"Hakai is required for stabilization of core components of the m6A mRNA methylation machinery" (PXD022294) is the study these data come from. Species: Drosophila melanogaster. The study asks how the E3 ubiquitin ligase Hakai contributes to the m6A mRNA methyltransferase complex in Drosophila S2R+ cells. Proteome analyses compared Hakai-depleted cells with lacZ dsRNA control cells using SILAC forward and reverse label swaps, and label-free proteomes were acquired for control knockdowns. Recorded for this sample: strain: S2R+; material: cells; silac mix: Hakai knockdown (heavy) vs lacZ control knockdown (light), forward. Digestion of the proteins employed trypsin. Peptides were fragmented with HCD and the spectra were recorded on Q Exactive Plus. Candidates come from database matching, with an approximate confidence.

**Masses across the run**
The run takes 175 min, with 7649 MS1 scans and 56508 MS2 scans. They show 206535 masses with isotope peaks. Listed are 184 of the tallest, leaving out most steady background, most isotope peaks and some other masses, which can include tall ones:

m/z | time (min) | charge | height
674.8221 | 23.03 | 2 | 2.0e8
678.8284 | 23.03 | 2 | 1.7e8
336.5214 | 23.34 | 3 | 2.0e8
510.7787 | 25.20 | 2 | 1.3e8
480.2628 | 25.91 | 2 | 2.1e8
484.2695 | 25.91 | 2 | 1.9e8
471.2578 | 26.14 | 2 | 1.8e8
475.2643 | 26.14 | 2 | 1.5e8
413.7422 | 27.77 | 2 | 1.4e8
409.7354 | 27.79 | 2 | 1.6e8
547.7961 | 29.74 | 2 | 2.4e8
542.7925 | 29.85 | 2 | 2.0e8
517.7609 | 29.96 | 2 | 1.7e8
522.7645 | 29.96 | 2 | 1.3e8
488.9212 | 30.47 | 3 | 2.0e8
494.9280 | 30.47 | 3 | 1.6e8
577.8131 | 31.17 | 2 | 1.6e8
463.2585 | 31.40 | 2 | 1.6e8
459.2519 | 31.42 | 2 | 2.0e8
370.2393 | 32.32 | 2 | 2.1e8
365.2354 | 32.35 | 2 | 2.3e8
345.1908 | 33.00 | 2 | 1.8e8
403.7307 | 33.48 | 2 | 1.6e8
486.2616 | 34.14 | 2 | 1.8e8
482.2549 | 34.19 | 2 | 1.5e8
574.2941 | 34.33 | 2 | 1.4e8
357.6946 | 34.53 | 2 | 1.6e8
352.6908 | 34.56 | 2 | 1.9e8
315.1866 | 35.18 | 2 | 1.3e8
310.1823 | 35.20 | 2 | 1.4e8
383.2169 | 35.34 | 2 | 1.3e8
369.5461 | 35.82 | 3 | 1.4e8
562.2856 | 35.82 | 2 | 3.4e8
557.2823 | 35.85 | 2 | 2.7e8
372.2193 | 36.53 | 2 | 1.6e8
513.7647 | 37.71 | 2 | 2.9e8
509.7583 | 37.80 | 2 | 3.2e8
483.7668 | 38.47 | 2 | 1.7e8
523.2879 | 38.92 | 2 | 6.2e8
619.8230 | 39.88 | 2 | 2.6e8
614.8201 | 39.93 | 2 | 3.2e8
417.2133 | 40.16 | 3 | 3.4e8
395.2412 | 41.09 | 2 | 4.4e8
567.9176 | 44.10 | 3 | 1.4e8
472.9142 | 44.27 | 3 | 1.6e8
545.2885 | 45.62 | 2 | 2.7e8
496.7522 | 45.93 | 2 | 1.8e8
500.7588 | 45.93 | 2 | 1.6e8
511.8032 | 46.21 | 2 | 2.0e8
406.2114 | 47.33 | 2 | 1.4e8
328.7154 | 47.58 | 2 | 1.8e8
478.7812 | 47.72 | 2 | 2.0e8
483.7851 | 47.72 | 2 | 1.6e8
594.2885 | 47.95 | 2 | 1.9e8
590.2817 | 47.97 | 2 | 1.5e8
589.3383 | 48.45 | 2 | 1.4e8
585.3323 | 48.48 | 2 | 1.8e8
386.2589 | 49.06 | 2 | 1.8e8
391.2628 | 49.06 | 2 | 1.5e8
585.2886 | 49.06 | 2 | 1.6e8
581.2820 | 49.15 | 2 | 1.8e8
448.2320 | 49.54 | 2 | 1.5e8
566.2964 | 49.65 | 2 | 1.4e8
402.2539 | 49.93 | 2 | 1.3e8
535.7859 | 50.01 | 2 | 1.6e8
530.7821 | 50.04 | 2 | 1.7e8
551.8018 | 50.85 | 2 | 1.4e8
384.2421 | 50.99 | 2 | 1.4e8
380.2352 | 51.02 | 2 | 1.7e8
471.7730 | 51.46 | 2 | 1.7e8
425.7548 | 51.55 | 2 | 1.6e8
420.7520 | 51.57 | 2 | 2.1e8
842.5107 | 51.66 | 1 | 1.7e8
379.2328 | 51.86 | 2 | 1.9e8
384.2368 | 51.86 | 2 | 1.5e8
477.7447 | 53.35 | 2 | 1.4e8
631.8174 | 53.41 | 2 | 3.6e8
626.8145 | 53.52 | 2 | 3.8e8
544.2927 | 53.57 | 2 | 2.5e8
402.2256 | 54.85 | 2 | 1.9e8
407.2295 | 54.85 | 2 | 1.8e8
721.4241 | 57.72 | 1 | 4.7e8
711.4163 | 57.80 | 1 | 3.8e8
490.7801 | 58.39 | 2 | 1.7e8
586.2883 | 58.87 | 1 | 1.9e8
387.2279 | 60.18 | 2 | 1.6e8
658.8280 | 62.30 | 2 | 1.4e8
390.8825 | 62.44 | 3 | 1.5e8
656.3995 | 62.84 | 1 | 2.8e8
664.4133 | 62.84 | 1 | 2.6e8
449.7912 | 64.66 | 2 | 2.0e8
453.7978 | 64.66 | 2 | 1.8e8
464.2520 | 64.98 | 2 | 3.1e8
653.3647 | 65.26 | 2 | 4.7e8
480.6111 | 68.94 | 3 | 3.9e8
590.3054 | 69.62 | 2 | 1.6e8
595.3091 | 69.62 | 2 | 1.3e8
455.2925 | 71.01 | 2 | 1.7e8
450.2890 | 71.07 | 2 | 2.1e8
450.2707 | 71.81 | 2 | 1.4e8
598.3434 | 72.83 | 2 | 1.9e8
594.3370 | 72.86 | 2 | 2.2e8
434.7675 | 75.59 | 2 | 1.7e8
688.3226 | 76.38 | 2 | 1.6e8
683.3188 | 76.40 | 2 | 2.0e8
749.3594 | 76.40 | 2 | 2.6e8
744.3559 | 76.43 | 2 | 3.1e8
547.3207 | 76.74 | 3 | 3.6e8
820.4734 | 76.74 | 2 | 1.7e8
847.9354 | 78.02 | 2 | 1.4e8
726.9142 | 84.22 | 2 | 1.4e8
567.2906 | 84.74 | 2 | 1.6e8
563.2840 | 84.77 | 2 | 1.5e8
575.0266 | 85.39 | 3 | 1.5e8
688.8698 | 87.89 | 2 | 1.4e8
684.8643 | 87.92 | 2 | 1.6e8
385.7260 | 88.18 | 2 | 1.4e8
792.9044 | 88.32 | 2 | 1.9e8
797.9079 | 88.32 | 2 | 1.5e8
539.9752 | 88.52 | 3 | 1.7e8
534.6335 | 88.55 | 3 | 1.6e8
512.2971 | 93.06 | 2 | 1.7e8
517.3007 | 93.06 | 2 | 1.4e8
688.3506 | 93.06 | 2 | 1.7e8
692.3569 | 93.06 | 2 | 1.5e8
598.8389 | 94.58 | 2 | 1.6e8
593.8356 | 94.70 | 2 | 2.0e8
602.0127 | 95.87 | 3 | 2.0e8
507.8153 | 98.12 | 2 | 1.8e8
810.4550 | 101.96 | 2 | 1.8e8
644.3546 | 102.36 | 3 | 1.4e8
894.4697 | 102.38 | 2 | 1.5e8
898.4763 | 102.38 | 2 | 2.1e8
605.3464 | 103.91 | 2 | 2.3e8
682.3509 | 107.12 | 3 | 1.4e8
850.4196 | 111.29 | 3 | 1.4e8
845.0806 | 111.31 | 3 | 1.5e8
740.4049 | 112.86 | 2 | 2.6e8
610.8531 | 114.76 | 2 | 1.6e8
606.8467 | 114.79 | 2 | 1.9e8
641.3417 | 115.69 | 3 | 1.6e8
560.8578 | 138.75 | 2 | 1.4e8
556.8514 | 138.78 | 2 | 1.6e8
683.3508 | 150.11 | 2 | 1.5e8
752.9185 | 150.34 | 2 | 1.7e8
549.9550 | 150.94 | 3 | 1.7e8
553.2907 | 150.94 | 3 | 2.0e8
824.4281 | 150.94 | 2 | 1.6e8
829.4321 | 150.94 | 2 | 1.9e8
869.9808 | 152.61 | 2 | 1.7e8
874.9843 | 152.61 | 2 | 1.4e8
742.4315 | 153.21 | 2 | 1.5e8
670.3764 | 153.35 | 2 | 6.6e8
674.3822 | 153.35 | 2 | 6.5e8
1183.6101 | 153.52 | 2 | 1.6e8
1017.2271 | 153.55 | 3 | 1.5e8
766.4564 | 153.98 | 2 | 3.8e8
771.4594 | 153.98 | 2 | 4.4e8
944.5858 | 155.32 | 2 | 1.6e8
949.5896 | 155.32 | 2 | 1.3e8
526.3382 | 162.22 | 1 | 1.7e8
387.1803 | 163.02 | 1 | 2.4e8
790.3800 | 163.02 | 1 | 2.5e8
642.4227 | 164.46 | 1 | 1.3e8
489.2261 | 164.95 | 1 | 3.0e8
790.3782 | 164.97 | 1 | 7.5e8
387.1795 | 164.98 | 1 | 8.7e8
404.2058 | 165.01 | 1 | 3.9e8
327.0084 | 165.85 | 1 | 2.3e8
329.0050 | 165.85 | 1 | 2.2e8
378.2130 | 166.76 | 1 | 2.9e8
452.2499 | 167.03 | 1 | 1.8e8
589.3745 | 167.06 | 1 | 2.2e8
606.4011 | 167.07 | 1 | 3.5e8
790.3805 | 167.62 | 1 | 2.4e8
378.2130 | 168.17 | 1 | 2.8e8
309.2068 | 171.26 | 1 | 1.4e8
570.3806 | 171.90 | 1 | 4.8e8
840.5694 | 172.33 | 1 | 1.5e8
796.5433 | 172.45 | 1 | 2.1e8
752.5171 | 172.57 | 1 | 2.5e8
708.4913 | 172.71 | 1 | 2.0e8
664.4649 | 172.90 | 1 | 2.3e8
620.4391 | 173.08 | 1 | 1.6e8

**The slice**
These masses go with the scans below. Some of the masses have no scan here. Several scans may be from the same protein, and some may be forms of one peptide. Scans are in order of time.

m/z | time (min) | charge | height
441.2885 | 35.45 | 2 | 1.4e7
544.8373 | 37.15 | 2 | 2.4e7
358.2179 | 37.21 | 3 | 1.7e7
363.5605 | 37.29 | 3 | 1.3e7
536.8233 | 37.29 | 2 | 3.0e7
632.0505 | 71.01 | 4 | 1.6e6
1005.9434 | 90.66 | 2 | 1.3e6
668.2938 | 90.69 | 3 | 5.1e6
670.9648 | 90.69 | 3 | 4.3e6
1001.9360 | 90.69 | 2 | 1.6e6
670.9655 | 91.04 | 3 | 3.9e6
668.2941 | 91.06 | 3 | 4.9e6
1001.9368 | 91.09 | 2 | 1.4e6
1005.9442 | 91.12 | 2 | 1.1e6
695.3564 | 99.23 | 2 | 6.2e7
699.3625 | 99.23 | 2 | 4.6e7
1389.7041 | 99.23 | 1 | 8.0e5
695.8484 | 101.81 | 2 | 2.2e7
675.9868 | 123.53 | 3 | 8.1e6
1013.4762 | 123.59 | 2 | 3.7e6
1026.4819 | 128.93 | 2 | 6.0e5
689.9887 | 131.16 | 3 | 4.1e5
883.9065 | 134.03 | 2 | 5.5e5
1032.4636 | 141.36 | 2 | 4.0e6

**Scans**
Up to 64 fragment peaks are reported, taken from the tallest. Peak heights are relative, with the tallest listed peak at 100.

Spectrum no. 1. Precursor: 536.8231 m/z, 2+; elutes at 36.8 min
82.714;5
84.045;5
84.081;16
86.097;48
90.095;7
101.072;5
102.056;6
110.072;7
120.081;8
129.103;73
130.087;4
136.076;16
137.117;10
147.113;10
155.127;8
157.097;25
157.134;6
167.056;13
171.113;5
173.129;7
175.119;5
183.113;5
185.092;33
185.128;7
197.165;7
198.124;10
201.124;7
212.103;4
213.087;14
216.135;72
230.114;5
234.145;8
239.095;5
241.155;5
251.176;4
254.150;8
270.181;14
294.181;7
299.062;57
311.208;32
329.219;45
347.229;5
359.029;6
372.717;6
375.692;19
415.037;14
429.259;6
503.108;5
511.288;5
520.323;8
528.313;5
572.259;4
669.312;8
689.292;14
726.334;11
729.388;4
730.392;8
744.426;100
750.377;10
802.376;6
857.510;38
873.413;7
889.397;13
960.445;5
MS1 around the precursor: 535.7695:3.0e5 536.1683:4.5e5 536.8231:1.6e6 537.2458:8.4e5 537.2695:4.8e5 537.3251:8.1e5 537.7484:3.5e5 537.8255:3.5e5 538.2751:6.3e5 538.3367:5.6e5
Sequence: SKLPNSVLSK (very strong)
Source protein: AT21416p (Past1, Q8T8W3)
Assignments: 744.426 is y7+, 129.103 is y1-H2O+, 216.135 is b2+, 86.097 is immonium L/I, 329.219 is b3+, 857.510 is y8+, 311.208 is b3-H2O+, 84.081 is immonium K-NH3, 198.124 is b2-H2O+, 147.113 is y1+, 234.145 is y2+, 201.124 is internal-LS, 173.129 is internal-LS-CO, 372.717 is y7++, 429.259 is y8++, 347.229 is y3+, 528.313 is precursor-NH3++, 183.113 is internal-LS-H2O, 511.288 is internal-PNSVL, 212.103 is internal-PN, 130.087 is y1-NH3+

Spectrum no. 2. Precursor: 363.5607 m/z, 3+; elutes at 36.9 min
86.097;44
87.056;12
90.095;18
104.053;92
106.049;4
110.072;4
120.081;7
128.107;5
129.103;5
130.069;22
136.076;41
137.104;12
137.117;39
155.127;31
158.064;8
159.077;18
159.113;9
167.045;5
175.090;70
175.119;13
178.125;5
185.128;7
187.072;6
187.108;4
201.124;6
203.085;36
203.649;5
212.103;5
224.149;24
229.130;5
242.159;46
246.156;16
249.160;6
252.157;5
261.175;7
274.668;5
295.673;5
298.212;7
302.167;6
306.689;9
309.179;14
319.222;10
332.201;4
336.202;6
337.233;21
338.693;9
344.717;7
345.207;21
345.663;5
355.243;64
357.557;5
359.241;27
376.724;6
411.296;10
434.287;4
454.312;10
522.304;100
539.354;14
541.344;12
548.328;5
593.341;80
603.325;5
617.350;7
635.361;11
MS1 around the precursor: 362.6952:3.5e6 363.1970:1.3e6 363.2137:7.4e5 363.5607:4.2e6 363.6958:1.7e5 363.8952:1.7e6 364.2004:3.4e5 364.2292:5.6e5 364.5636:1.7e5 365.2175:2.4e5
Sequence: SK(+8)LPNSVLSK(+8) (very strong)
Source protein: AT21416p (Past1, Q8T8W3)
Assignments: 355.243 is y3+, 242.159 is y2+, 86.097 is immonium L/I, 137.117 is y1-H2O+, 155.127 is y1+, 224.149 is b2+, 337.233 is b3+, 309.179 is b6-H2O++, 87.056 is immonium N, 541.344 is y5+, 635.361 is b6+, 454.312 is y4+, 319.222 is b3-H2O+, 617.350 is b6-H2O+, 376.724 is y7++, 548.328 is b5+, 274.668 is b5++, 357.557 is precursor-H2O+++, 178.125 is y3++, 434.287 is b4+

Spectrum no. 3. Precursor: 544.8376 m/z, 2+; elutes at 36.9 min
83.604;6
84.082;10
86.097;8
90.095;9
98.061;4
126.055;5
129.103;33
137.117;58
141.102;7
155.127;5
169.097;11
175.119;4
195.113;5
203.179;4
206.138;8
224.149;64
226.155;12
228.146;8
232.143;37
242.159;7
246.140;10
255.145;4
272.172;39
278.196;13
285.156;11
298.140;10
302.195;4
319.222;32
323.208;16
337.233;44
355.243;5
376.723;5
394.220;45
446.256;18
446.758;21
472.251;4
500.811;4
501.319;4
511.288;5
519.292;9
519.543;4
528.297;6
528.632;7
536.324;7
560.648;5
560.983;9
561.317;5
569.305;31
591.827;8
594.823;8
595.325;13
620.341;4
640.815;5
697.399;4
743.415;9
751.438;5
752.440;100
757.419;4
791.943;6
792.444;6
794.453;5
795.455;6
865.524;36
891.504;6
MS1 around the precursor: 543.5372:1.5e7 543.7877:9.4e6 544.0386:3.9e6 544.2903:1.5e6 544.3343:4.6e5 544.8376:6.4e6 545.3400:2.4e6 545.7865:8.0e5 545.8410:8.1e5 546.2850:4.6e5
The same neutral mass as scan 2, in a different charge state and at about the same time. The peaks in common include that scan's b2+, b3+, y1+, y2+, y3+ and y7++.
Sequence: SK(+8)LPNSVLSK(+8) (very strong)
Source protein: AT21416p (Past1, Q8T8W3)
Assignments: 752.440 is y7+, 224.149 is b2+, 137.117 is y1-H2O+, 337.233 is b3+, 865.524 is y8+, 319.222 is b3-H2O+, 206.138 is b2-H2O+, 86.097 is immonium L/I, 242.159 is y2+, 536.324 is precursor-NH3++, 155.127 is y1+, 376.723 is y7++, 511.288 is internal-PNSVL, 355.243 is y3+, 501.319 is y9++

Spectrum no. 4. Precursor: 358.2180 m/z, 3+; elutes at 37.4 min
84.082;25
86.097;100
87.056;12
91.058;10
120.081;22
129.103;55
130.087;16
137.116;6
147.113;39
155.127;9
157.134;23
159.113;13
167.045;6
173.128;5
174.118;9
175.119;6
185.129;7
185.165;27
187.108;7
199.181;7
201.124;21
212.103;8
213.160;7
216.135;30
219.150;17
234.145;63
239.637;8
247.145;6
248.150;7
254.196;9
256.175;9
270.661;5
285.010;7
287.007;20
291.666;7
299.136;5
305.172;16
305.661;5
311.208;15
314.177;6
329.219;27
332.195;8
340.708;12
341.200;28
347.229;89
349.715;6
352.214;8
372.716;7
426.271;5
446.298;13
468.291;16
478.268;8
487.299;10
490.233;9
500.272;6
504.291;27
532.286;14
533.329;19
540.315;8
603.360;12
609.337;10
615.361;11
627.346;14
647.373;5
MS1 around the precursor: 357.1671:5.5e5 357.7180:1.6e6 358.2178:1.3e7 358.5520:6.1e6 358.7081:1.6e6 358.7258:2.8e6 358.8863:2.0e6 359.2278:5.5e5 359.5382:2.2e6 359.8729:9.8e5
The same neutral mass as scan 1, in a different charge state. Recurring here: scan 1's b2+, b3+, y1+, y2+, y3+ and y7++.
Sequence: SKLPNSVLSK (very strong)
Source protein: AT21416p (Past1, Q8T8W3)
Assignments: 86.097 is immonium L/I, 347.229 is y3+, 234.145 is y2+, 129.103 is y1-H2O+, 147.113 is y1+, 216.135 is b2+, 185.165 is internal-VL-CO, 329.219 is b3+, 84.082 is immonium K-NH3, 201.124 is internal-LS, 533.329 is y5+, 130.087 is y1-NH3+, 305.172 is b6-H2O++, 311.208 is b3-H2O+, 627.346 is b6+, 159.113 is internal-SV-CO, 446.298 is y4+, 87.056 is immonium N, 609.337 is b6-H2O+, 174.118 is y3++, 352.214 is precursor-H2O+++, 212.103 is internal-PN, 540.315 is b5+, 213.160 is internal-VL, 372.716 is y7++, 187.108 is internal-SV, 314.177 is b6++, 426.271 is b4+, 305.661 is b6-NH3++, 647.373 is y6+, 299.136 is internal-PNS, 173.128 is internal-LS-CO, 270.661 is b5++

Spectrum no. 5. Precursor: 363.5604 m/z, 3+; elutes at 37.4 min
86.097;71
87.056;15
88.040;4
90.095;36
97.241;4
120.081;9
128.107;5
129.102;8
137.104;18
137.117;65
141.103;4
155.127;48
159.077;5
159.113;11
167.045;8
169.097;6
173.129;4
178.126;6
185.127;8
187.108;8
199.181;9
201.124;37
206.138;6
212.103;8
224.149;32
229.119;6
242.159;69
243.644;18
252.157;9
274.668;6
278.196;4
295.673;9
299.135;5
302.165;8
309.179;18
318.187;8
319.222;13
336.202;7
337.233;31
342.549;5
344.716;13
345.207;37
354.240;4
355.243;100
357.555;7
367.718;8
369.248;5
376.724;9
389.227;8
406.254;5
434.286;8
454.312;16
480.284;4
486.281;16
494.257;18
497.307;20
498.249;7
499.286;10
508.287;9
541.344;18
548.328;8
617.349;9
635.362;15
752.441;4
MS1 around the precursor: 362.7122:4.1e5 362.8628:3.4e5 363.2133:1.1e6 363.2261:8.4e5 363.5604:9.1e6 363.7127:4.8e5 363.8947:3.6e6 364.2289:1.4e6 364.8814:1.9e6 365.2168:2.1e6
The same precursor as scan 2 and at about the same time. The peaks in common include that scan's b6+, y1+, y2+, y3+, y3++, y4+, y5+ and y7++.
Sequence: SK(+8)LPNSVLSK(+8) (very strong)
Source protein: AT21416p (Past1, Q8T8W3)
Assignments: 355.243 is y3+, 86.097 is immonium L/I, 242.159 is y2+, 137.117 is y1-H2O+, 155.127 is y1+, 201.124 is internal-LS, 224.149 is b2+, 337.233 is b3+, 541.344 is y5+, 309.179 is b6-H2O++, 454.312 is y4+, 87.056 is immonium N, 635.362 is b6+, 319.222 is b3-H2O+, 159.113 is internal-SV-CO, 617.349 is b6-H2O+, 376.724 is y7++, 434.286 is b4+, 548.328 is b5+, 187.108 is internal-SV, 212.103 is internal-PN, 318.187 is b6++, 367.718 is b7++, 357.555 is precursor-H2O+++, 178.126 is y3++, 206.138 is b2-H2O+, 169.097 is internal-SV-H2O, 274.668 is b5++, 299.135 is internal-PNS, 173.129 is internal-LS-CO, 752.441 is y7+

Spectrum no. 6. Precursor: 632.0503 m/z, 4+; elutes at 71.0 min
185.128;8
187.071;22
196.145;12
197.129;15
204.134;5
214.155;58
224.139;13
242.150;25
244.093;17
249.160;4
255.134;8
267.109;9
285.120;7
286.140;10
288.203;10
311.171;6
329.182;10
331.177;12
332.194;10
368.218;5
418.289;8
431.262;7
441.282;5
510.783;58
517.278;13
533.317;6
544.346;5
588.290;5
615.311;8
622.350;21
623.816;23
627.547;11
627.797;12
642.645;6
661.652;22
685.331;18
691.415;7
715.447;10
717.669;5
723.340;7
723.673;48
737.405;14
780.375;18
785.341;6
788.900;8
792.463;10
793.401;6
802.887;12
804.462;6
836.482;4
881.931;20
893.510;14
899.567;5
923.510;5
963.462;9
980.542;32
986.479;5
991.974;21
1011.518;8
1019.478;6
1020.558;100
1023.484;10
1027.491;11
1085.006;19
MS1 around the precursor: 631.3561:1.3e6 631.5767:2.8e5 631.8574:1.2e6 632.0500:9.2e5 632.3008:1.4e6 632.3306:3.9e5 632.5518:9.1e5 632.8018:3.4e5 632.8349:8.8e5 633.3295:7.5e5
Sequence: GEGIDAGYGEHEWIC(nem)NK(+8)DK(+8)PR(+10) (very strong)
Source protein: AT21416p (Past1, Q8T8W3)
Assignments: 723.673 is y17+++, 187.071 is b2+, 661.652 is y15+++, 991.974 is y15++, 881.931 is y13++, 1085.006 is y17++, 685.331 is y16+++, 780.375 is y19+++, 244.093 is b3+, 627.797 is precursor-NH3++++, 627.547 is precursor-H2O++++, 1027.491 is y16++, 286.140 is internal-GID, 963.462 is y14++, 1011.518 is y7+, 418.289 is y3+, 185.128 is y1+, 788.900 is y11++, 642.645 is y14+++, 533.317 is y4+, 588.290 is y13+++

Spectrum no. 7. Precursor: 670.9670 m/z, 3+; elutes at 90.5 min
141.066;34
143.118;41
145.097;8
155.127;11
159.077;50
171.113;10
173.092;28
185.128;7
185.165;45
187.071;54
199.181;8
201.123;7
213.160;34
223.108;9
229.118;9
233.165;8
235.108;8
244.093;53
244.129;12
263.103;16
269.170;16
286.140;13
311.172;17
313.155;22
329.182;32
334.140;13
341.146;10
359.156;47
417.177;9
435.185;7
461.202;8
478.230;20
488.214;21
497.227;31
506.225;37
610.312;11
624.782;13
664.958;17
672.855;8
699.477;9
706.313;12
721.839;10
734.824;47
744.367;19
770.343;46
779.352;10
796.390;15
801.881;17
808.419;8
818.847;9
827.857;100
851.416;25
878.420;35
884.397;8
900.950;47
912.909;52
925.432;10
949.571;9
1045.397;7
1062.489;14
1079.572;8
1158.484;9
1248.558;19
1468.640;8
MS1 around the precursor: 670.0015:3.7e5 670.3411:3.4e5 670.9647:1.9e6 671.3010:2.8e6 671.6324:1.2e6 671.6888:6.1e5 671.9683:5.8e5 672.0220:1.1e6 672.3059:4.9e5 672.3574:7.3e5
Against scan 6, this peptide measures about 514.29 Da lighter. Shared peaks include that scan's b2+ and b3+. Shifted by that mass, divided by the ion's charge: scan 6's y7+ to 497.227 (y3+ here), y13++ to 624.782 (y9++ here), y14++ to 706.313 (y10++ here), y15++ to 734.824 (y11++ here), y16++ to 770.343 (y12++ here).
Sequence: GEGIDAGYGEHEWIC(nem)NK(+8) (very strong)
Source protein: AT21416p (Past1, Q8T8W3)
Assignments: 827.857 is y13++, 187.071 is b2+, 244.093 is b3+, 912.909 is y15++, 159.077 is a2+, 734.824 is y11++, 770.343 is y12++, 143.118 is internal-GI-CO, 497.227 is y3+, 1248.558 is y9+, 664.958 is precursor-H2O+++, 269.170 is y2+, 796.390 is y5+, 1062.489 is y7+, 286.140 is internal-GID, 624.782 is y9++, 706.313 is y10++, 155.127 is y1+, 610.312 is y4+, 925.432 is y6+, 171.113 is internal-GI, 229.118 is internal-ID, 818.847 is y13-H2O++, 1468.640 is y11+, 884.397 is y14++, 201.123 is internal-ID-CO

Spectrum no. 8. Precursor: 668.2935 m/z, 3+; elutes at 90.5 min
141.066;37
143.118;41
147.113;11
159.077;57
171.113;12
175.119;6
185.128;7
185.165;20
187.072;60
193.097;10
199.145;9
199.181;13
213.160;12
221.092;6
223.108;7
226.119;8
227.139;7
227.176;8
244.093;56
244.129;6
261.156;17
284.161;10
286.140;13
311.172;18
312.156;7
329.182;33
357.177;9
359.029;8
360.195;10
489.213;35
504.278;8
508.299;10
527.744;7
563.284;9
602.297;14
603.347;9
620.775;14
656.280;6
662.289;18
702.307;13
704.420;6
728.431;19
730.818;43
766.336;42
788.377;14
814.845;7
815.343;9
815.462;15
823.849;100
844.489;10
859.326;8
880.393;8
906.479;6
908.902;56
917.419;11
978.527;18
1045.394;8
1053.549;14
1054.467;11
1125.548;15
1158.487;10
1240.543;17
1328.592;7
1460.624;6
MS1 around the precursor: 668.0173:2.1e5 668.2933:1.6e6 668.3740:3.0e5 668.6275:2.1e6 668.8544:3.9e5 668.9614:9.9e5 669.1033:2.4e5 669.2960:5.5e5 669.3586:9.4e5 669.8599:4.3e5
Against scan 7, this peptide measures about 8.02 Da lighter. Recurring here: scan 7's b2+ and b3+. Shifted by that mass: that scan's y2+ to 261.156, y3+ to 489.213, y4+ to 602.297, y5+ to 788.377, y6+ to 917.419.
Sequence: GEGIDAGYGEHEWIC(nem)NK (very strong)
Source protein: AT21416p (Past1, Q8T8W3)
Assignments: 823.849 is y13++, 187.072 is b2+, 159.077 is a2+, 244.093 is b3+, 908.902 is y15++, 730.818 is y11++, 766.336 is y12++, 143.118 is internal-GI-CO, 489.213 is y3+, 329.182 is a4+, 662.289 is precursor-H2O+++, 1240.543 is y9+, 261.156 is y2+, 788.377 is y5+, 620.775 is y9++, 602.297 is y4+, 702.307 is y10++, 286.140 is internal-GID, 171.113 is internal-GI, 147.113 is y1+, 917.419 is y6+, 193.097 is internal-GY-CO, 815.343 is y13-NH3++, 357.177 is b4+, 880.393 is y14++, 814.845 is y13-H2O++, 527.744 is y7++, 1460.624 is y11+, 221.092 is internal-GY, 244.129 is y2-NH3+

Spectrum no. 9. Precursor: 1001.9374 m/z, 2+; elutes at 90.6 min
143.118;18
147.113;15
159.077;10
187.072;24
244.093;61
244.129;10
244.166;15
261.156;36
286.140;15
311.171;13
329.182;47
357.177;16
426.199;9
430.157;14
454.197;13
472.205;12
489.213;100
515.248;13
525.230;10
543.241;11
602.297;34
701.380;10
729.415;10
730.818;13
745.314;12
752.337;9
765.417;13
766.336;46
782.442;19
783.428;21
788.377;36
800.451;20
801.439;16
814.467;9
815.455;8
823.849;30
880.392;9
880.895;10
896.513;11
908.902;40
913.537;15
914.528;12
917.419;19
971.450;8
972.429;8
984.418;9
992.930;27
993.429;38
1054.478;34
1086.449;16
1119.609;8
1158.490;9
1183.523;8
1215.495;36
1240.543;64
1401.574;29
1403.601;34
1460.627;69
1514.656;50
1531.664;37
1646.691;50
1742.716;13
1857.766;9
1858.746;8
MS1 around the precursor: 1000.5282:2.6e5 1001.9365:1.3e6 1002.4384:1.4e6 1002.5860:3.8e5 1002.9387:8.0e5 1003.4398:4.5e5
Same neutral mass as scan 8, in a different charge state and at about the same time. Shared peaks include that scan's y6+, y9+, y11+, y11++, y12++, y13++, y14++ and y15++.
Sequence: GEGIDAGYGEHEWIC(nem)NK (very strong)
Source protein: AT21416p (Past1, Q8T8W3)
Assignments: 489.213 is y3+, 1460.627 is y11+, 1240.543 is y9+, 244.093 is b3+, 1646.691 is y13+, 1514.656 is b14+, 329.182 is a4+, 766.336 is y12++, 908.902 is y15++, 993.429 is precursor-NH3++, 1531.664 is y12+, 261.156 is y2+, 788.377 is y5+, 1215.495 is b12+, 602.297 is y4+, 1054.478 is y7+, 1403.601 is y10+, 823.849 is y13++, 1401.574 is b13+, 992.930 is precursor-H2O++, 187.072 is b2+, 917.419 is y6+, 357.177 is b4+, 1086.449 is b11+, 286.140 is internal-GID, 147.113 is y1+, 1742.716 is b15+, 730.818 is y11++, 454.197 is b5-H2O+, 515.248 is a6+, 472.205 is b5+, 745.314 is b8-H2O+, 543.241 is b6+, 880.895 is y14++ iso1, 159.077 is a2+, 244.129 is y2-NH3+, 525.230 is b6-H2O+, 880.392 is y14++, 1183.523 is y8+

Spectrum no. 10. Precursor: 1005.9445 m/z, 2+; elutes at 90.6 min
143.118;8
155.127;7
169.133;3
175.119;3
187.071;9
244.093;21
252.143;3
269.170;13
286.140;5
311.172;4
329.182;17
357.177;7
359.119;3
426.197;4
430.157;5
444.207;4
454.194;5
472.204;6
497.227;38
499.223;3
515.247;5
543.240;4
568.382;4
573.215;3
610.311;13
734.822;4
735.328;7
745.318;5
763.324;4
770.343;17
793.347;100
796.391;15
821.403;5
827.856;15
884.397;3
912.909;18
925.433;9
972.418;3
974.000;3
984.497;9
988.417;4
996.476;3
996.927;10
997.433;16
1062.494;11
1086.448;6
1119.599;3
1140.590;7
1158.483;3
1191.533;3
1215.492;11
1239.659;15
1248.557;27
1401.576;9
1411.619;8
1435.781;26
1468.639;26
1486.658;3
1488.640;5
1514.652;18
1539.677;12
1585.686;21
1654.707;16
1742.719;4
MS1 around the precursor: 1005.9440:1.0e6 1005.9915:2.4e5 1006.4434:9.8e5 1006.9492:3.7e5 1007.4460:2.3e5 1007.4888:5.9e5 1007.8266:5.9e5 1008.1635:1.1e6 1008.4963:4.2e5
Same neutral mass as scan 7, at another charge and at about the same time. Recurring here: that scan's y7+, y9+, y11+, y11++, y12++, y13++, y14++ and y15++.
Sequence: GEGIDAGYGEHEWIC(nem)NK(+8) (very strong)
Source protein: AT21416p (Past1, Q8T8W3)
Assignments: 497.227 is y3+, 1248.557 is y9+, 1468.639 is y11+, 244.093 is b3+, 1514.652 is b14+, 912.909 is y15++, 770.343 is y12++, 329.182 is a4+, 997.433 is precursor-NH3++, 1654.707 is y13+, 827.856 is y13++, 796.391 is y5+, 269.170 is y2+, 610.311 is y4+, 1539.677 is y12+, 1215.492 is b12+, 1062.494 is y7+, 996.927 is precursor-H2O++, 1401.576 is b13+, 925.433 is y6+, 187.071 is b2+, 1411.619 is y10+, 357.177 is b4+, 735.328 is a8+, 155.127 is y1+, 1086.448 is b11+, 472.204 is b5+, 515.247 is a6+, 454.194 is b5-H2O+, 286.140 is internal-GID, 745.318 is b8-H2O+, 734.822 is y11++, 763.324 is b8+, 1742.719 is b15+, 444.207 is a5+, 543.240 is b6+, 884.397 is y14++, 252.143 is y2-NH3+, 1191.533 is y8+, 1486.658 is a14+

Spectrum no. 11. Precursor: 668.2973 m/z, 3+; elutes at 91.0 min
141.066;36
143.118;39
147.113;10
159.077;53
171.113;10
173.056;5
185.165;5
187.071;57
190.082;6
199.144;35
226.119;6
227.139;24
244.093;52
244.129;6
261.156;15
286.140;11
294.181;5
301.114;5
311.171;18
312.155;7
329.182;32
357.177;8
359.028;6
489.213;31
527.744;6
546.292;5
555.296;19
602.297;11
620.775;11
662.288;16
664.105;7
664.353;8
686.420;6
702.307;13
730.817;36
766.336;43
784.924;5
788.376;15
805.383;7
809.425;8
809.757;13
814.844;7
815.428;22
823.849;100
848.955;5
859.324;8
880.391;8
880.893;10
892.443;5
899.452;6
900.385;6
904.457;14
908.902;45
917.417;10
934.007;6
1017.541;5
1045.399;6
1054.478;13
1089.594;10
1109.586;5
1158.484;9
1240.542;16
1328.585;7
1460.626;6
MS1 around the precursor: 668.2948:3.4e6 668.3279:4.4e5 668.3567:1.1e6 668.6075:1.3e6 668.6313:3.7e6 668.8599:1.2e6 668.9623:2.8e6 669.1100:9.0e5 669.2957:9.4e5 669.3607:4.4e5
Same neutral mass as scan 9, in a different charge state and at about the same time. Shared peaks include scan 9's y7+, y9+, y11+, y11++, y12++, y13++, y14++ and y15++.
Sequence: GEGIDAGYGEHEWIC(nem)NK (strong)
Source protein: AT21416p (Past1, Q8T8W3)
Assignments: 823.849 is y13++, 187.071 is b2+, 159.077 is a2+, 244.093 is b3+, 908.902 is y15++, 766.336 is y12++, 143.118 is internal-GI-CO, 730.817 is y11++, 329.182 is a4+, 489.213 is y3+, 662.288 is precursor-H2O+++, 1240.542 is y9+, 261.156 is y2+, 788.376 is y5+, 702.307 is y10++, 1054.478 is y7+, 620.775 is y9++, 602.297 is y4+, 286.140 is internal-GID, 147.113 is y1+, 917.417 is y6+, 880.893 is y14++ iso1, 171.113 is internal-GI, 880.391 is y14++, 357.177 is b4+, 814.844 is y13-H2O++, 900.385 is y6-NH3+, 1460.626 is y11+, 527.744 is y7++, 244.129 is y2-NH3+

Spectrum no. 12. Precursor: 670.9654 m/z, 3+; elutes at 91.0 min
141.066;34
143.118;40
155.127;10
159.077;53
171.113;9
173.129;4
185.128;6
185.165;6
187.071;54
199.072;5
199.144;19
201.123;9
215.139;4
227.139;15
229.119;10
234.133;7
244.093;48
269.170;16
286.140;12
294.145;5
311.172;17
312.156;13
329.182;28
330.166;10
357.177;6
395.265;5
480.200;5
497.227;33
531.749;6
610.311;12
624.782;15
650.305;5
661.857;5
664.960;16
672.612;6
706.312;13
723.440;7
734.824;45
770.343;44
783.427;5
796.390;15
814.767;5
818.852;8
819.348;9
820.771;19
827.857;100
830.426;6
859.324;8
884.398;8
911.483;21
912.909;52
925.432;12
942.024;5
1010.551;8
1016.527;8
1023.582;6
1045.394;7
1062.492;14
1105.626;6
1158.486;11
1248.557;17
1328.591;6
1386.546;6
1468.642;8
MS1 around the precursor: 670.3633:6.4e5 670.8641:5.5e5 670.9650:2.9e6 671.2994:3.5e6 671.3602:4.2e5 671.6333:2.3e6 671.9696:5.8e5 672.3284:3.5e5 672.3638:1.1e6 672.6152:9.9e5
The same neutral mass as scan 10, in a different charge state and at about the same time. The peaks in common include scan 10's y7+, y9+, y11+, y11++, y12++, y13++, y14++ and y15++.
Sequence: GEGIDAGYGEHEWIC(nem)NK(+8) (very strong)
Source protein: AT21416p (Past1, Q8T8W3)
Assignments: 827.857 is y13++, 187.071 is b2+, 159.077 is a2+, 912.909 is y15++, 244.093 is b3+, 734.824 is y11++, 770.343 is y12++, 143.118 is internal-GI-CO, 497.227 is y3+, 329.182 is a4+, 1248.557 is y9+, 269.170 is y2+, 664.960 is precursor-H2O+++, 796.390 is y5+, 624.782 is y9++, 1062.492 is y7+, 706.312 is y10++, 610.311 is y4+, 286.140 is internal-GID, 925.432 is y6+, 229.119 is internal-ID, 155.127 is y1+, 819.348 is y13-NH3++, 201.123 is internal-ID-CO, 171.113 is internal-GI, 1468.642 is y11+, 884.398 is y14++, 818.852 is y13-H2O++, 357.177 is b4+, 531.749 is y7++, 480.200 is y3-NH3+

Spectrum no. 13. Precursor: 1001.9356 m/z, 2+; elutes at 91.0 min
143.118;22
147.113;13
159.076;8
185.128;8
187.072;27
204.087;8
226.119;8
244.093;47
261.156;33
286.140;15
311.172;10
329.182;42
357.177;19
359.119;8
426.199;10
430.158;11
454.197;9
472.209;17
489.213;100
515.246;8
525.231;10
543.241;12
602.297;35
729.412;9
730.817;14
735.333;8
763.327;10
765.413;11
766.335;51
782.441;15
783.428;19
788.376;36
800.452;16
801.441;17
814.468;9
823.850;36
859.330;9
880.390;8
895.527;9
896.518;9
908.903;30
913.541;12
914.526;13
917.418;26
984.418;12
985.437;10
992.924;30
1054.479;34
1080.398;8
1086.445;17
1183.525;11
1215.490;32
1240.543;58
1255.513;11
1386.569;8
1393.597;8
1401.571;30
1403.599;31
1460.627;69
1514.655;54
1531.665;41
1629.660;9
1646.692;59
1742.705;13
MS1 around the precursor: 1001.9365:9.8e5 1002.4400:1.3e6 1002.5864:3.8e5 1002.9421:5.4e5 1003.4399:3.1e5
Same neutral mass as scan 8, in a different charge state. Recurring here: that scan's y6+, y9+, y11+, y11++, y12++, y13++, y14++ and y15++.
Sequence: GEGIDAGYGEHEWIC(nem)NK (very strong)
Source protein: AT21416p (Past1, Q8T8W3)
Assignments: 489.213 is y3+, 1460.627 is y11+, 1646.692 is y13+, 1240.543 is y9+, 1514.655 is b14+, 766.335 is y12++, 244.093 is b3+, 329.182 is a4+, 1531.665 is y12+, 788.376 is y5+, 823.850 is y13++, 602.297 is y4+, 1054.479 is y7+, 261.156 is y2+, 1215.490 is b12+, 1403.599 is y10+, 908.903 is y15++, 1401.571 is b13+, 992.924 is precursor-H2O++, 187.072 is b2+, 917.418 is y6+, 357.177 is b4+, 1086.445 is b11+, 472.209 is b5+, 286.140 is internal-GID, 730.817 is y11++, 147.113 is y1+, 1742.705 is b15+, 543.241 is b6+, 1183.525 is y8+, 525.231 is b6-H2O+, 763.327 is b8+, 454.197 is b5-H2O+, 1629.660 is y13-NH3+, 735.333 is a8+, 515.246 is a6+, 1386.569 is y10-NH3+, 880.390 is y14++, 159.076 is a2+

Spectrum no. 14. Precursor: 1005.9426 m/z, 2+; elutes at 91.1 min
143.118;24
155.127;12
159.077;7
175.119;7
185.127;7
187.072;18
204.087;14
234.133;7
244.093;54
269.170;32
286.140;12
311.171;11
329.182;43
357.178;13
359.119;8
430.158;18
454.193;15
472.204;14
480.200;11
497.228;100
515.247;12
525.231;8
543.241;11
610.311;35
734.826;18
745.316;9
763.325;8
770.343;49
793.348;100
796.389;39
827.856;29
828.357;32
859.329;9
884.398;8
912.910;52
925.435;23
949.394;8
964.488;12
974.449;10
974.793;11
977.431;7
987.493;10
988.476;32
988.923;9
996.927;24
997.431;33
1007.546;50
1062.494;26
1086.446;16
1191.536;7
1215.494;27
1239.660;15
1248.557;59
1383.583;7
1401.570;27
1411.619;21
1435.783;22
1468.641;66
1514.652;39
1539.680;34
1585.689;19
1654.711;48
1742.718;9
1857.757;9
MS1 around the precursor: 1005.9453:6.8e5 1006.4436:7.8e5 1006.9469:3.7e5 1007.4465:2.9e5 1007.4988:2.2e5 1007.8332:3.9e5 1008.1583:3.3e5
The same neutral mass as scan 12, at another charge and at about the same time. Recurring here: that scan's y7+, y9+, y11+, y11++, y12++, y13++, y14++ and y15++.
Sequence: GEGIDAGYGEHEWIC(nem)NK(+8) (very strong)
Source protein: AT21416p (Past1, Q8T8W3)
Assignments: 497.228 is y3+, 1468.641 is y11+, 1248.557 is y9+, 244.093 is b3+, 912.910 is y15++, 770.343 is y12++, 1654.711 is y13+, 329.182 is a4+, 796.389 is y5+, 1514.652 is b14+, 610.311 is y4+, 1539.680 is y12+, 997.431 is precursor-NH3++, 828.357 is y13++ iso1, 269.170 is y2+, 827.856 is y13++, 1401.570 is b13+, 1215.494 is b12+, 1062.494 is y7+, 925.435 is y6+, 1411.619 is y10+, 187.072 is b2+, 734.826 is y11++, 1086.446 is b11+, 454.193 is b5-H2O+, 472.204 is b5+, 357.178 is b4+, 515.247 is a6+, 286.140 is internal-GID, 155.127 is y1+, 543.241 is b6+, 480.200 is y3-NH3+, 745.316 is b8-H2O+, 1742.718 is b15+, 525.231 is b6-H2O+, 763.325 is b8+, 949.394 is b10+, 884.398 is y14++, 159.077 is a2+, 1191.536 is y8+, 977.431 is y16++

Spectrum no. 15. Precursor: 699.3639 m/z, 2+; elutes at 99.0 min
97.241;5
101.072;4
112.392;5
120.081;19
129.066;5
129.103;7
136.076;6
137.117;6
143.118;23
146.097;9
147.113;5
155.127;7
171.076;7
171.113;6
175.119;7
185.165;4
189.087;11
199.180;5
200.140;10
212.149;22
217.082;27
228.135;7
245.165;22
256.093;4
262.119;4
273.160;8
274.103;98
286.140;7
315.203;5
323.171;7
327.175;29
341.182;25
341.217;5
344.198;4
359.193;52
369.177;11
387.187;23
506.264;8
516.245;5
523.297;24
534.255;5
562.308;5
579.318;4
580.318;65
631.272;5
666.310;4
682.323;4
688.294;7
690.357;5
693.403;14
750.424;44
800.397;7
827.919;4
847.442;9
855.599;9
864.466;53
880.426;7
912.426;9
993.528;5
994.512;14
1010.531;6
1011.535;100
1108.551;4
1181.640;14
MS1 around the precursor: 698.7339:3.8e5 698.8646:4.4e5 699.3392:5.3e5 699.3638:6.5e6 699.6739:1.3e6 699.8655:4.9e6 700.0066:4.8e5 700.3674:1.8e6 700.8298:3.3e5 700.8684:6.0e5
Sequence: TDGIFNGLGPVDGK(+8) (very strong)
Source protein: AT21416p (Past1, Q8T8W3)
Assignments: 1011.535 is y10+, 274.103 is b3+, 580.318 is y6+, 864.466 is y9+, 359.193 is a4+, 750.424 is y8+, 327.175 is y3+, 217.082 is b2+, 523.297 is y5+, 143.118 is internal-GI-CO, 387.187 is b4+, 212.149 is y2+, 120.081 is immonium F, 994.512 is y10-NH3+, 1181.640 is y12+, 693.403 is y7+, 189.087 is a2+, 369.177 is b4-H2O+, 847.442 is y9-NH3+, 506.264 is a5+, 800.397 is b8-H2O+, 155.127 is y1+, 286.140 is internal-DGI, 228.135 is internal-GLG, 688.294 is b7-NH3+, 137.117 is y1-H2O+, 171.113 is internal-GI, 516.245 is b5-H2O+, 534.255 is b5+, 993.528 is y10-H2O+, 690.357 is precursor-H2O++, 562.308 is y6-H2O+, 631.272 is b6-NH3+, 262.119 is internal-FN, 256.093 is b3-H2O+

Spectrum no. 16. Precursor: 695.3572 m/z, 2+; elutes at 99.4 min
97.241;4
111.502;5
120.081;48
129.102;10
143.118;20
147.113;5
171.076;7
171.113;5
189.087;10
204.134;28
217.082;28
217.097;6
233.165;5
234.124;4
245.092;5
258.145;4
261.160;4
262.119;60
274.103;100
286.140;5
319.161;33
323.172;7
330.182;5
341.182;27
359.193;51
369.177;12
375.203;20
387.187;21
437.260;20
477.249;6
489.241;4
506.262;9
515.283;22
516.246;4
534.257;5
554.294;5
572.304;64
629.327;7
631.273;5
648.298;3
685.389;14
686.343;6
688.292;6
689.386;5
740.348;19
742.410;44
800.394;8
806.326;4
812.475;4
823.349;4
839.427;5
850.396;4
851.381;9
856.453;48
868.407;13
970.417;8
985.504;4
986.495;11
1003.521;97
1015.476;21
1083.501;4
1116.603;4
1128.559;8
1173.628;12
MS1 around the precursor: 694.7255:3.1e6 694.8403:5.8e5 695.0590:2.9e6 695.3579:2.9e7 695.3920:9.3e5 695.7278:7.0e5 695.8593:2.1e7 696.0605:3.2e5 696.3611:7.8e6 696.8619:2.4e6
Compared with scan 15, this peptide measures about 8.01 Da lighter. Recurring here: that scan's b2+, b3+, b4+ and b5+. Shifted by that mass: scan 15's y1+ to 147.113, y2+ to 204.134, y3+ to 319.161, y5+ to 515.283, y6+ to 572.304.
Sequence: TDGIFNGLGPVDGK (very strong)
Source protein: AT21416p (Past1, Q8T8W3)
Assignments: 274.103 is b3+, 1003.521 is y10+, 572.304 is y6+, 262.119 is internal-FN, 359.193 is a4+, 120.081 is immonium F, 856.453 is y9+, 742.410 is y8+, 319.161 is y3+, 204.134 is y2+, 217.082 is b2+, 515.283 is y5+, 387.187 is b4+, 375.203 is internal-IFN, 143.118 is internal-GI-CO, 685.389 is y7+, 1173.628 is y12+, 369.177 is b4-H2O+, 986.495 is y10-NH3+, 129.102 is y1-H2O+, 189.087 is a2+, 506.262 is a5+, 800.394 is b8-H2O+, 686.343 is precursor-H2O++, 688.292 is b7-NH3+, 839.427 is y9-NH3+, 631.273 is b6-NH3+, 171.113 is internal-GI, 554.294 is y6-H2O+, 286.140 is internal-DGI, 233.165 is internal-IF-CO, 534.257 is b5+, 147.113 is y1+, 234.124 is internal-FN-CO, 985.504 is y10-H2O+, 516.246 is b5-H2O+, 261.160 is internal-IF, 1116.603 is y11+, 648.298 is b6+

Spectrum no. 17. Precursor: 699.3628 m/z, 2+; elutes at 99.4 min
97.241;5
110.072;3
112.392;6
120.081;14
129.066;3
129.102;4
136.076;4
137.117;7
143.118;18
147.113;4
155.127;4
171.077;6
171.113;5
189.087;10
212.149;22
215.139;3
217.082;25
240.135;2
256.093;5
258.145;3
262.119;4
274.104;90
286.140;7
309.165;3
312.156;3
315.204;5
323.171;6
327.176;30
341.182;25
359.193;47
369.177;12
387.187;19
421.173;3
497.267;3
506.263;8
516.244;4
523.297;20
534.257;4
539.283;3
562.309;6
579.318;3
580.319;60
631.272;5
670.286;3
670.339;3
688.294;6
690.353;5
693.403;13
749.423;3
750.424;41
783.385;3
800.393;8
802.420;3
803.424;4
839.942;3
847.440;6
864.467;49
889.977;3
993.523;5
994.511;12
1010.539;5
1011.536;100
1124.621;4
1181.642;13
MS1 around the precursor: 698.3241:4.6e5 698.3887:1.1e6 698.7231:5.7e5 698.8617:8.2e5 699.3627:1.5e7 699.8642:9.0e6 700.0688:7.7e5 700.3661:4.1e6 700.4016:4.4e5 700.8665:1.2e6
The same precursor as scan 15 and at about the same time. Recurring here: that scan's y3+, y5+, y6+, y7+, y8+, y9+, y10+ and y12+.
Sequence: TDGIFNGLGPVDGK(+8) (very strong)
Source protein: AT21416p (Past1, Q8T8W3)
Assignments: 1011.536 is y10+, 274.104 is b3+, 580.319 is y6+, 864.467 is y9+, 359.193 is a4+, 750.424 is y8+, 327.176 is y3+, 217.082 is b2+, 212.149 is y2+, 523.297 is y5+, 387.187 is b4+, 143.118 is internal-GI-CO, 120.081 is immonium F, 693.403 is y7+, 1181.642 is y12+, 994.511 is y10-NH3+, 369.177 is b4-H2O+, 189.087 is a2+, 800.393 is b8-H2O+, 506.263 is a5+, 286.140 is internal-DGI, 137.117 is y1-H2O+, 688.294 is b7-NH3+, 847.440 is y9-NH3+, 562.309 is y6-H2O+, 631.272 is b6-NH3+, 993.523 is y10-H2O+, 690.353 is precursor-H2O++, 171.113 is internal-GI, 256.093 is b3-H2O+, 1124.621 is y11+, 516.244 is b5-H2O+, 155.127 is y1+, 262.119 is internal-FN, 534.257 is b5+, 312.156 is internal-PVD, 497.267 is y10-H2O++, 309.165 is y3-H2O+

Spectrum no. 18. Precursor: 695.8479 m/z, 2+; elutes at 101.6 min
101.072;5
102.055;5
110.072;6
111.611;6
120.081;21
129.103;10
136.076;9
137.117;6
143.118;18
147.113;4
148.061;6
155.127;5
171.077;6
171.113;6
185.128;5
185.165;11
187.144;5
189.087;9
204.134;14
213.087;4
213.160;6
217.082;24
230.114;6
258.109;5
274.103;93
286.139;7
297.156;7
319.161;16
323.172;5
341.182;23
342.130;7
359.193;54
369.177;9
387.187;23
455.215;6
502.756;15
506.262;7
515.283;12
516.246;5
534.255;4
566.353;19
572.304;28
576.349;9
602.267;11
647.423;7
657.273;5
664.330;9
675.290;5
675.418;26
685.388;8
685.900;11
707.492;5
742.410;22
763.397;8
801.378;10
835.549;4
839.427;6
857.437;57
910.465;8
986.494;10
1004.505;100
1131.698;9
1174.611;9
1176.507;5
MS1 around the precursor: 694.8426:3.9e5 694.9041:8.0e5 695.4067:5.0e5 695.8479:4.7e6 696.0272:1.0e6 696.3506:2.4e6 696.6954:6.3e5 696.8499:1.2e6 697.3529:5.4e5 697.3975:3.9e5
Compared with scan 16, this peptide measures about 0.98 Da heavier. Shared peaks include scan 16's b5+, y1+, y2+, y3+, y5+, y6+, y7+ and y8+. Shifted by that mass: that scan's y9+ to 857.437, y10+ to 1004.505, y12+ to 1174.611.
Sequence: TDGIFN(deam)GLGPVDGK (very strong)
Source protein: AT21416p (Past1, Q8T8W3)
Assignments: 1004.505 is y10+, 274.103 is b3+, 857.437 is y9+, 359.193 is a4+, 572.304 is y6+, 217.082 is b2+, 387.187 is b4+, 742.410 is y8+, 120.081 is immonium F, 143.118 is internal-GI-CO, 319.161 is y3+, 502.756 is y10++, 204.134 is y2+, 515.283 is y5+, 986.494 is y10-H2O+, 801.378 is b8-H2O+, 129.103 is y1-H2O+, 1174.611 is y12+, 369.177 is b4-H2O+, 189.087 is a2+, 685.388 is y7+, 286.139 is internal-DGI, 506.262 is a5+, 839.427 is y9-H2O+, 171.113 is internal-GI, 516.246 is b5-H2O+, 147.113 is y1+, 534.255 is b5+

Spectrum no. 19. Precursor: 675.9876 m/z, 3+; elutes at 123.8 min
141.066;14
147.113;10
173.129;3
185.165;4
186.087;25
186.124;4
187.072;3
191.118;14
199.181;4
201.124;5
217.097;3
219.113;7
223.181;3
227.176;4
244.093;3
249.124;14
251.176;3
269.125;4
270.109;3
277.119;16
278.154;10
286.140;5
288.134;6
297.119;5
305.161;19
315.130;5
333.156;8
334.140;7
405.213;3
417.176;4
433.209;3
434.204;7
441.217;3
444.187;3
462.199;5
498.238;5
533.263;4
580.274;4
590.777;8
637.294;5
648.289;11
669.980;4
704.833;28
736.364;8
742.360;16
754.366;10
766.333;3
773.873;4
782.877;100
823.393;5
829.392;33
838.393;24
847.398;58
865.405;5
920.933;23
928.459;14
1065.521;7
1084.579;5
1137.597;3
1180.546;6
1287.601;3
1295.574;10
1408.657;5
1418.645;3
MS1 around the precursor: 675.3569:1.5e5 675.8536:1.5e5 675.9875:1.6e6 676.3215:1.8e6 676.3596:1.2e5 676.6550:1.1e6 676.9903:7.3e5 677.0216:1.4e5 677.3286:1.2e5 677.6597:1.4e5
Sequence: GGAFEGVIDDHVSPFGYMK (very strong)
Source protein: AT21416p (Past1, Q8T8W3)
Assignments: 782.877 is y14++, 847.398 is y15++, 829.392 is y7+, 704.833 is y12++, 186.087 is b3+, 838.393 is y15-H2O++, 920.933 is y16++, 305.161 is a4+, 277.119 is internal-FE, 742.360 is y6+, 191.118 is internal-AF-CO, 249.124 is internal-FE-CO, 928.459 is y8+, 648.289 is y11++, 1295.574 is y11+, 278.154 is y2+, 147.113 is y1+, 754.366 is y13++, 590.777 is y10++, 333.156 is b4+, 219.113 is internal-AF, 1065.521 is y9+, 434.204 is a5+, 334.140 is internal-FEG, 1180.546 is y10+, 498.238 is y4+, 286.140 is internal-EGV, 462.199 is b5+, 1408.657 is y12+, 773.873 is y14-H2O++, 533.263 is y9++, 669.980 is precursor-H2O+++, 444.187 is b5-H2O+, 187.072 is internal-EG, 433.209 is internal-FEGV, 441.217 is y3+

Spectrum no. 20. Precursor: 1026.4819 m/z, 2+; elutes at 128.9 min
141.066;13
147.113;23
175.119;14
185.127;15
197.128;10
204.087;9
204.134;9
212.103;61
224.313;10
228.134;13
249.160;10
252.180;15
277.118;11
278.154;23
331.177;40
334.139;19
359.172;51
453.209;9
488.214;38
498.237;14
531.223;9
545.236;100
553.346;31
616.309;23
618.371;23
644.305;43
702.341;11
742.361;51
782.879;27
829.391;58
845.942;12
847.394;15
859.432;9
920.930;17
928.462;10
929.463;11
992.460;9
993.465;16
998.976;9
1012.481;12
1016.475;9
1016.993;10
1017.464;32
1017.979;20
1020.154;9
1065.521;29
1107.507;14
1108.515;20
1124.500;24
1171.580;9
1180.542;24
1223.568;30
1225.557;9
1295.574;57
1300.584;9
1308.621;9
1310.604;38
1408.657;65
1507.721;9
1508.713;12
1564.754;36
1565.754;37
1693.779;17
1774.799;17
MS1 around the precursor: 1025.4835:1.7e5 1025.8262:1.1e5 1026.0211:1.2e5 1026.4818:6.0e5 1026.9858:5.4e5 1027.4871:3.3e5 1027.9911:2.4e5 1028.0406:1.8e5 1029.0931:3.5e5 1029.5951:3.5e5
Against scan 19, the neutral mass is about 26.01 Da heavier. Shared peaks include scan 19's y8+, y9+, y10+, y11+, y12+, y14++, y15++ and y16++. Moved by the same mass: scan 19's b4+ to 359.172, b5+ to 488.214.
Sequence: (+26)-GGAFEGVIDDHVSPFGYMK (strong)
Source protein: AT21416p (Past1, Q8T8W3)
Assignments: 545.236 is b6+, 1408.657 is y12+, 212.103 is b3+, 829.391 is y7+, 1295.574 is y11+, 359.172 is b4+, 742.361 is y6+, 644.305 is b7+, 331.177 is a4+, 488.214 is b5+, 1310.604 is b13+, 1565.754 is y14+ iso1, 1564.754 is y14+, 1223.568 is b12+, 1065.521 is y9+, 782.879 is y14++, 1180.542 is y10+, 1124.500 is b11+, 147.113 is y1+, 616.309 is a7+, 278.154 is y2+, 334.139 is internal-FEG, 1693.779 is y15+, 1774.799 is b17+, 920.930 is y16++, 847.394 is y15++, 498.237 is y4+, 141.066 is b2+, 1508.713 is y13+ iso1, 277.118 is internal-FE, 929.463 is y8+ iso1, 928.462 is y8+, 1507.721 is y13+

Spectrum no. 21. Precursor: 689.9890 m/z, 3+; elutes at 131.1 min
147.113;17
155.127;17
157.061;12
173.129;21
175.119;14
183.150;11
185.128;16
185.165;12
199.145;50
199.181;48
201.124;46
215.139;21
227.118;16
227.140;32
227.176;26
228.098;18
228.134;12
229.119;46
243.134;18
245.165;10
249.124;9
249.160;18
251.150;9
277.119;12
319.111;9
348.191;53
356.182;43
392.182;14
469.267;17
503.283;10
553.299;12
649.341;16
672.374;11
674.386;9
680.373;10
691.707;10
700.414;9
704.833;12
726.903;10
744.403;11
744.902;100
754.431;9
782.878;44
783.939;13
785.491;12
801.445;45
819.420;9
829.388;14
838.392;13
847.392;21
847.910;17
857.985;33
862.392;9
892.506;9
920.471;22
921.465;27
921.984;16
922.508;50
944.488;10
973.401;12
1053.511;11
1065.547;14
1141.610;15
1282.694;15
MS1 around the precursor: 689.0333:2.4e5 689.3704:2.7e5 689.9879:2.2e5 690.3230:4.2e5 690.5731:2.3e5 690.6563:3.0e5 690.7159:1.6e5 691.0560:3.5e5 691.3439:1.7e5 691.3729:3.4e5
Sequence: (ac)-GGAFEGVIDDHVSPFGYMK (very weak)
Source protein: AT21416p (Past1, Q8T8W3), if the peptide is right
Assignments: 782.878 is y14++, 847.392 is y15++, 228.098 is b3+, 147.113 is y1+, 829.388 is y7+, 838.392 is y15-H2O++, 704.833 is y12++, 157.061 is b2+

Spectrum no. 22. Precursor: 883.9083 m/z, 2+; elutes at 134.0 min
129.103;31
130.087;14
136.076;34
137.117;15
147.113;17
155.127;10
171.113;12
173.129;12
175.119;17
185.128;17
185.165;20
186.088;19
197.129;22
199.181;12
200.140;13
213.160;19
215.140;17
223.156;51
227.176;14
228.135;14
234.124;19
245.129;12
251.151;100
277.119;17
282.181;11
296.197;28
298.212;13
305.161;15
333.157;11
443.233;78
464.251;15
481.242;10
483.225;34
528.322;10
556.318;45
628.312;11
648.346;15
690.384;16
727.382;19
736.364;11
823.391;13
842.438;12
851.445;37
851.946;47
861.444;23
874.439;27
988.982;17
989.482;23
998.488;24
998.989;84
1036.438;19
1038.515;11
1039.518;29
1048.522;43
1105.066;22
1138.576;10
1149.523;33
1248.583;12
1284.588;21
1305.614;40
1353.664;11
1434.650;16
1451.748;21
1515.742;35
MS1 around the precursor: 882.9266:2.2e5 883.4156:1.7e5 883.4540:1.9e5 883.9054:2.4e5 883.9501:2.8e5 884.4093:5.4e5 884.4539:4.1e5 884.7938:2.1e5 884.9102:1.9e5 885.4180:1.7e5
Compared with scan 19, the neutral mass is about 259.14 Da lighter. Shared peaks include scan 19's b3+ and b4+. Shifted by that mass: scan 19's y6+ to 483.225 (y4+ here), y11+ to 1036.438 (y9+ here), y12+ to 1149.523 (y10+ here).
Sequence: GGAFEGVIDDHVSPFGY (strong)
Source protein: AT21416p (Past1, Q8T8W3)
Assignments: 1305.614 is y12+, 136.076 is immonium Y, 483.225 is y4+, 1149.523 is y10+, 1284.588 is b13+, 1036.438 is y9+, 186.088 is b3+, 1434.650 is y13+, 305.161 is a4+, 1248.583 is y11+, 333.157 is b4+

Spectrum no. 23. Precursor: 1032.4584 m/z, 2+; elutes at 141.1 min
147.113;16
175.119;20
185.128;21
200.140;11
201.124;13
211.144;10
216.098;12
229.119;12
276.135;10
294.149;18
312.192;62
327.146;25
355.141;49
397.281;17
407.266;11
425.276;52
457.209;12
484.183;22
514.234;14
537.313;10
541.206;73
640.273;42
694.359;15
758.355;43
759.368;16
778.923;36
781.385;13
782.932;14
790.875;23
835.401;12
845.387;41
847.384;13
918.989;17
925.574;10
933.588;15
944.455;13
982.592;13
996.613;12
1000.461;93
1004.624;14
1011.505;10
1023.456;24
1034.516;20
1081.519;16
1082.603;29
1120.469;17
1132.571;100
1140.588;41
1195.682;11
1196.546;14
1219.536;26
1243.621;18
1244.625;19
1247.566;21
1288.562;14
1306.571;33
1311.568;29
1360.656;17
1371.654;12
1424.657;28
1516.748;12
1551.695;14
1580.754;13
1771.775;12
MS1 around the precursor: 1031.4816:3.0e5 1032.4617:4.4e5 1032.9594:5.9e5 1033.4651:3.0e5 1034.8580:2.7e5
Sequence: GGAFEGVIDDHVSPFGYM(ox)K + a sodium ion in place of a proton (+21.982 Da) (site open) (strong)
Source protein: AT21416p (Past1, Q8T8W3)
Assignments: 1000.461 is precursor-CH4SO++, 541.206 is b6+, 758.355 is y6+, 640.273 is b7+, 845.387 is y7+, 1306.571 is b13+, 1311.568 is y11+, 1424.657 is y12+, 1219.536 is b12+, 1023.456 is precursor-H2O++, 790.875 is y14++, 484.183 is b5+, 1247.566 is y11-CH4SO+, 294.149 is y2+, 1120.469 is b11+, 1360.656 is y12-CH4SO+, 147.113 is y1+, 1081.519 is y9+, 694.359 is y6-CH4SO+, 514.234 is y4+, 1196.546 is y10+, 1288.562 is b13-H2O+, 1580.754 is y14+, 944.455 is y8+, 781.385 is y7-CH4SO+, 1516.748 is y14-CH4SO+, 457.209 is y3+, 276.135 is internal-GAF

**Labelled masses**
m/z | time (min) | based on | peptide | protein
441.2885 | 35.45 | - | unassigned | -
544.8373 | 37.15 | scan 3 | SK(+8)LPNSVLSK(+8) | Past1
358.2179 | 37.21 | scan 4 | SKLPNSVLSK | Past1
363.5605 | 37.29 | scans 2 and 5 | SK(+8)LPNSVLSK(+8) | Past1
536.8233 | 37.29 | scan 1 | SKLPNSVLSK | Past1
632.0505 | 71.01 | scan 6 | GEGIDAGYGEHEWIC(nem)NK(+8)DK(+8)PR(+10) | Past1
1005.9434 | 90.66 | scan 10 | GEGIDAGYGEHEWIC(nem)NK(+8) | Past1
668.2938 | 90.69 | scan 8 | GEGIDAGYGEHEWIC(nem)NK | Past1
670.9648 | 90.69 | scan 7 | GEGIDAGYGEHEWIC(nem)NK(+8) | Past1
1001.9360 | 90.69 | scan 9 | GEGIDAGYGEHEWIC(nem)NK | Past1
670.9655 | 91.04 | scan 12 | GEGIDAGYGEHEWIC(nem)NK(+8) | Past1
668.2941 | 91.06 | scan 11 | GEGIDAGYGEHEWIC(nem)NK | Past1
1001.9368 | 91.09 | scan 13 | GEGIDAGYGEHEWIC(nem)NK | Past1
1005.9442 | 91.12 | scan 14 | GEGIDAGYGEHEWIC(nem)NK(+8) | Past1
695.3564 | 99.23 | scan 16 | TDGIFNGLGPVDGK | Past1
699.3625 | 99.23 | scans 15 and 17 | TDGIFNGLGPVDGK(+8) | Past1
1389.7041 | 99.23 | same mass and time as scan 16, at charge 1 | TDGIFNGLGPVDGK | Past1
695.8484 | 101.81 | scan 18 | TDGIFN(deam)GLGPVDGK | Past1
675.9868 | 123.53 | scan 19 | GGAFEGVIDDHVSPFGYMK | Past1
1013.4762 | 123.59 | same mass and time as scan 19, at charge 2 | GGAFEGVIDDHVSPFGYMK | Past1
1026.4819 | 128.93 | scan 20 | (+26)-GGAFEGVIDDHVSPFGYMK | Past1
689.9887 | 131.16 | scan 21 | (ac)-GGAFEGVIDDHVSPFGYMK (only a guess) | Past1, if the peptide is right
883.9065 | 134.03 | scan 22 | GGAFEGVIDDHVSPFGY | Past1
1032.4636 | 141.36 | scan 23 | GGAFEGVIDDHVSPFGYM(ox)K with a sodium ion in place of a proton (+21.982 Da); the site is not settled | Past1

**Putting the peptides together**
- Scans 1, 2, 3, 4, 5, 6, 7, 8, 9, 10, 11, 12, 13, 14, 15, 16, 17, 18, 19, 20, 22 and 23: 6 peptides of AT21416p (Past1, Q8T8W3). These scans cover residues 415-468 and 481-490 of its 540 residues. Scan 21 may belong here too.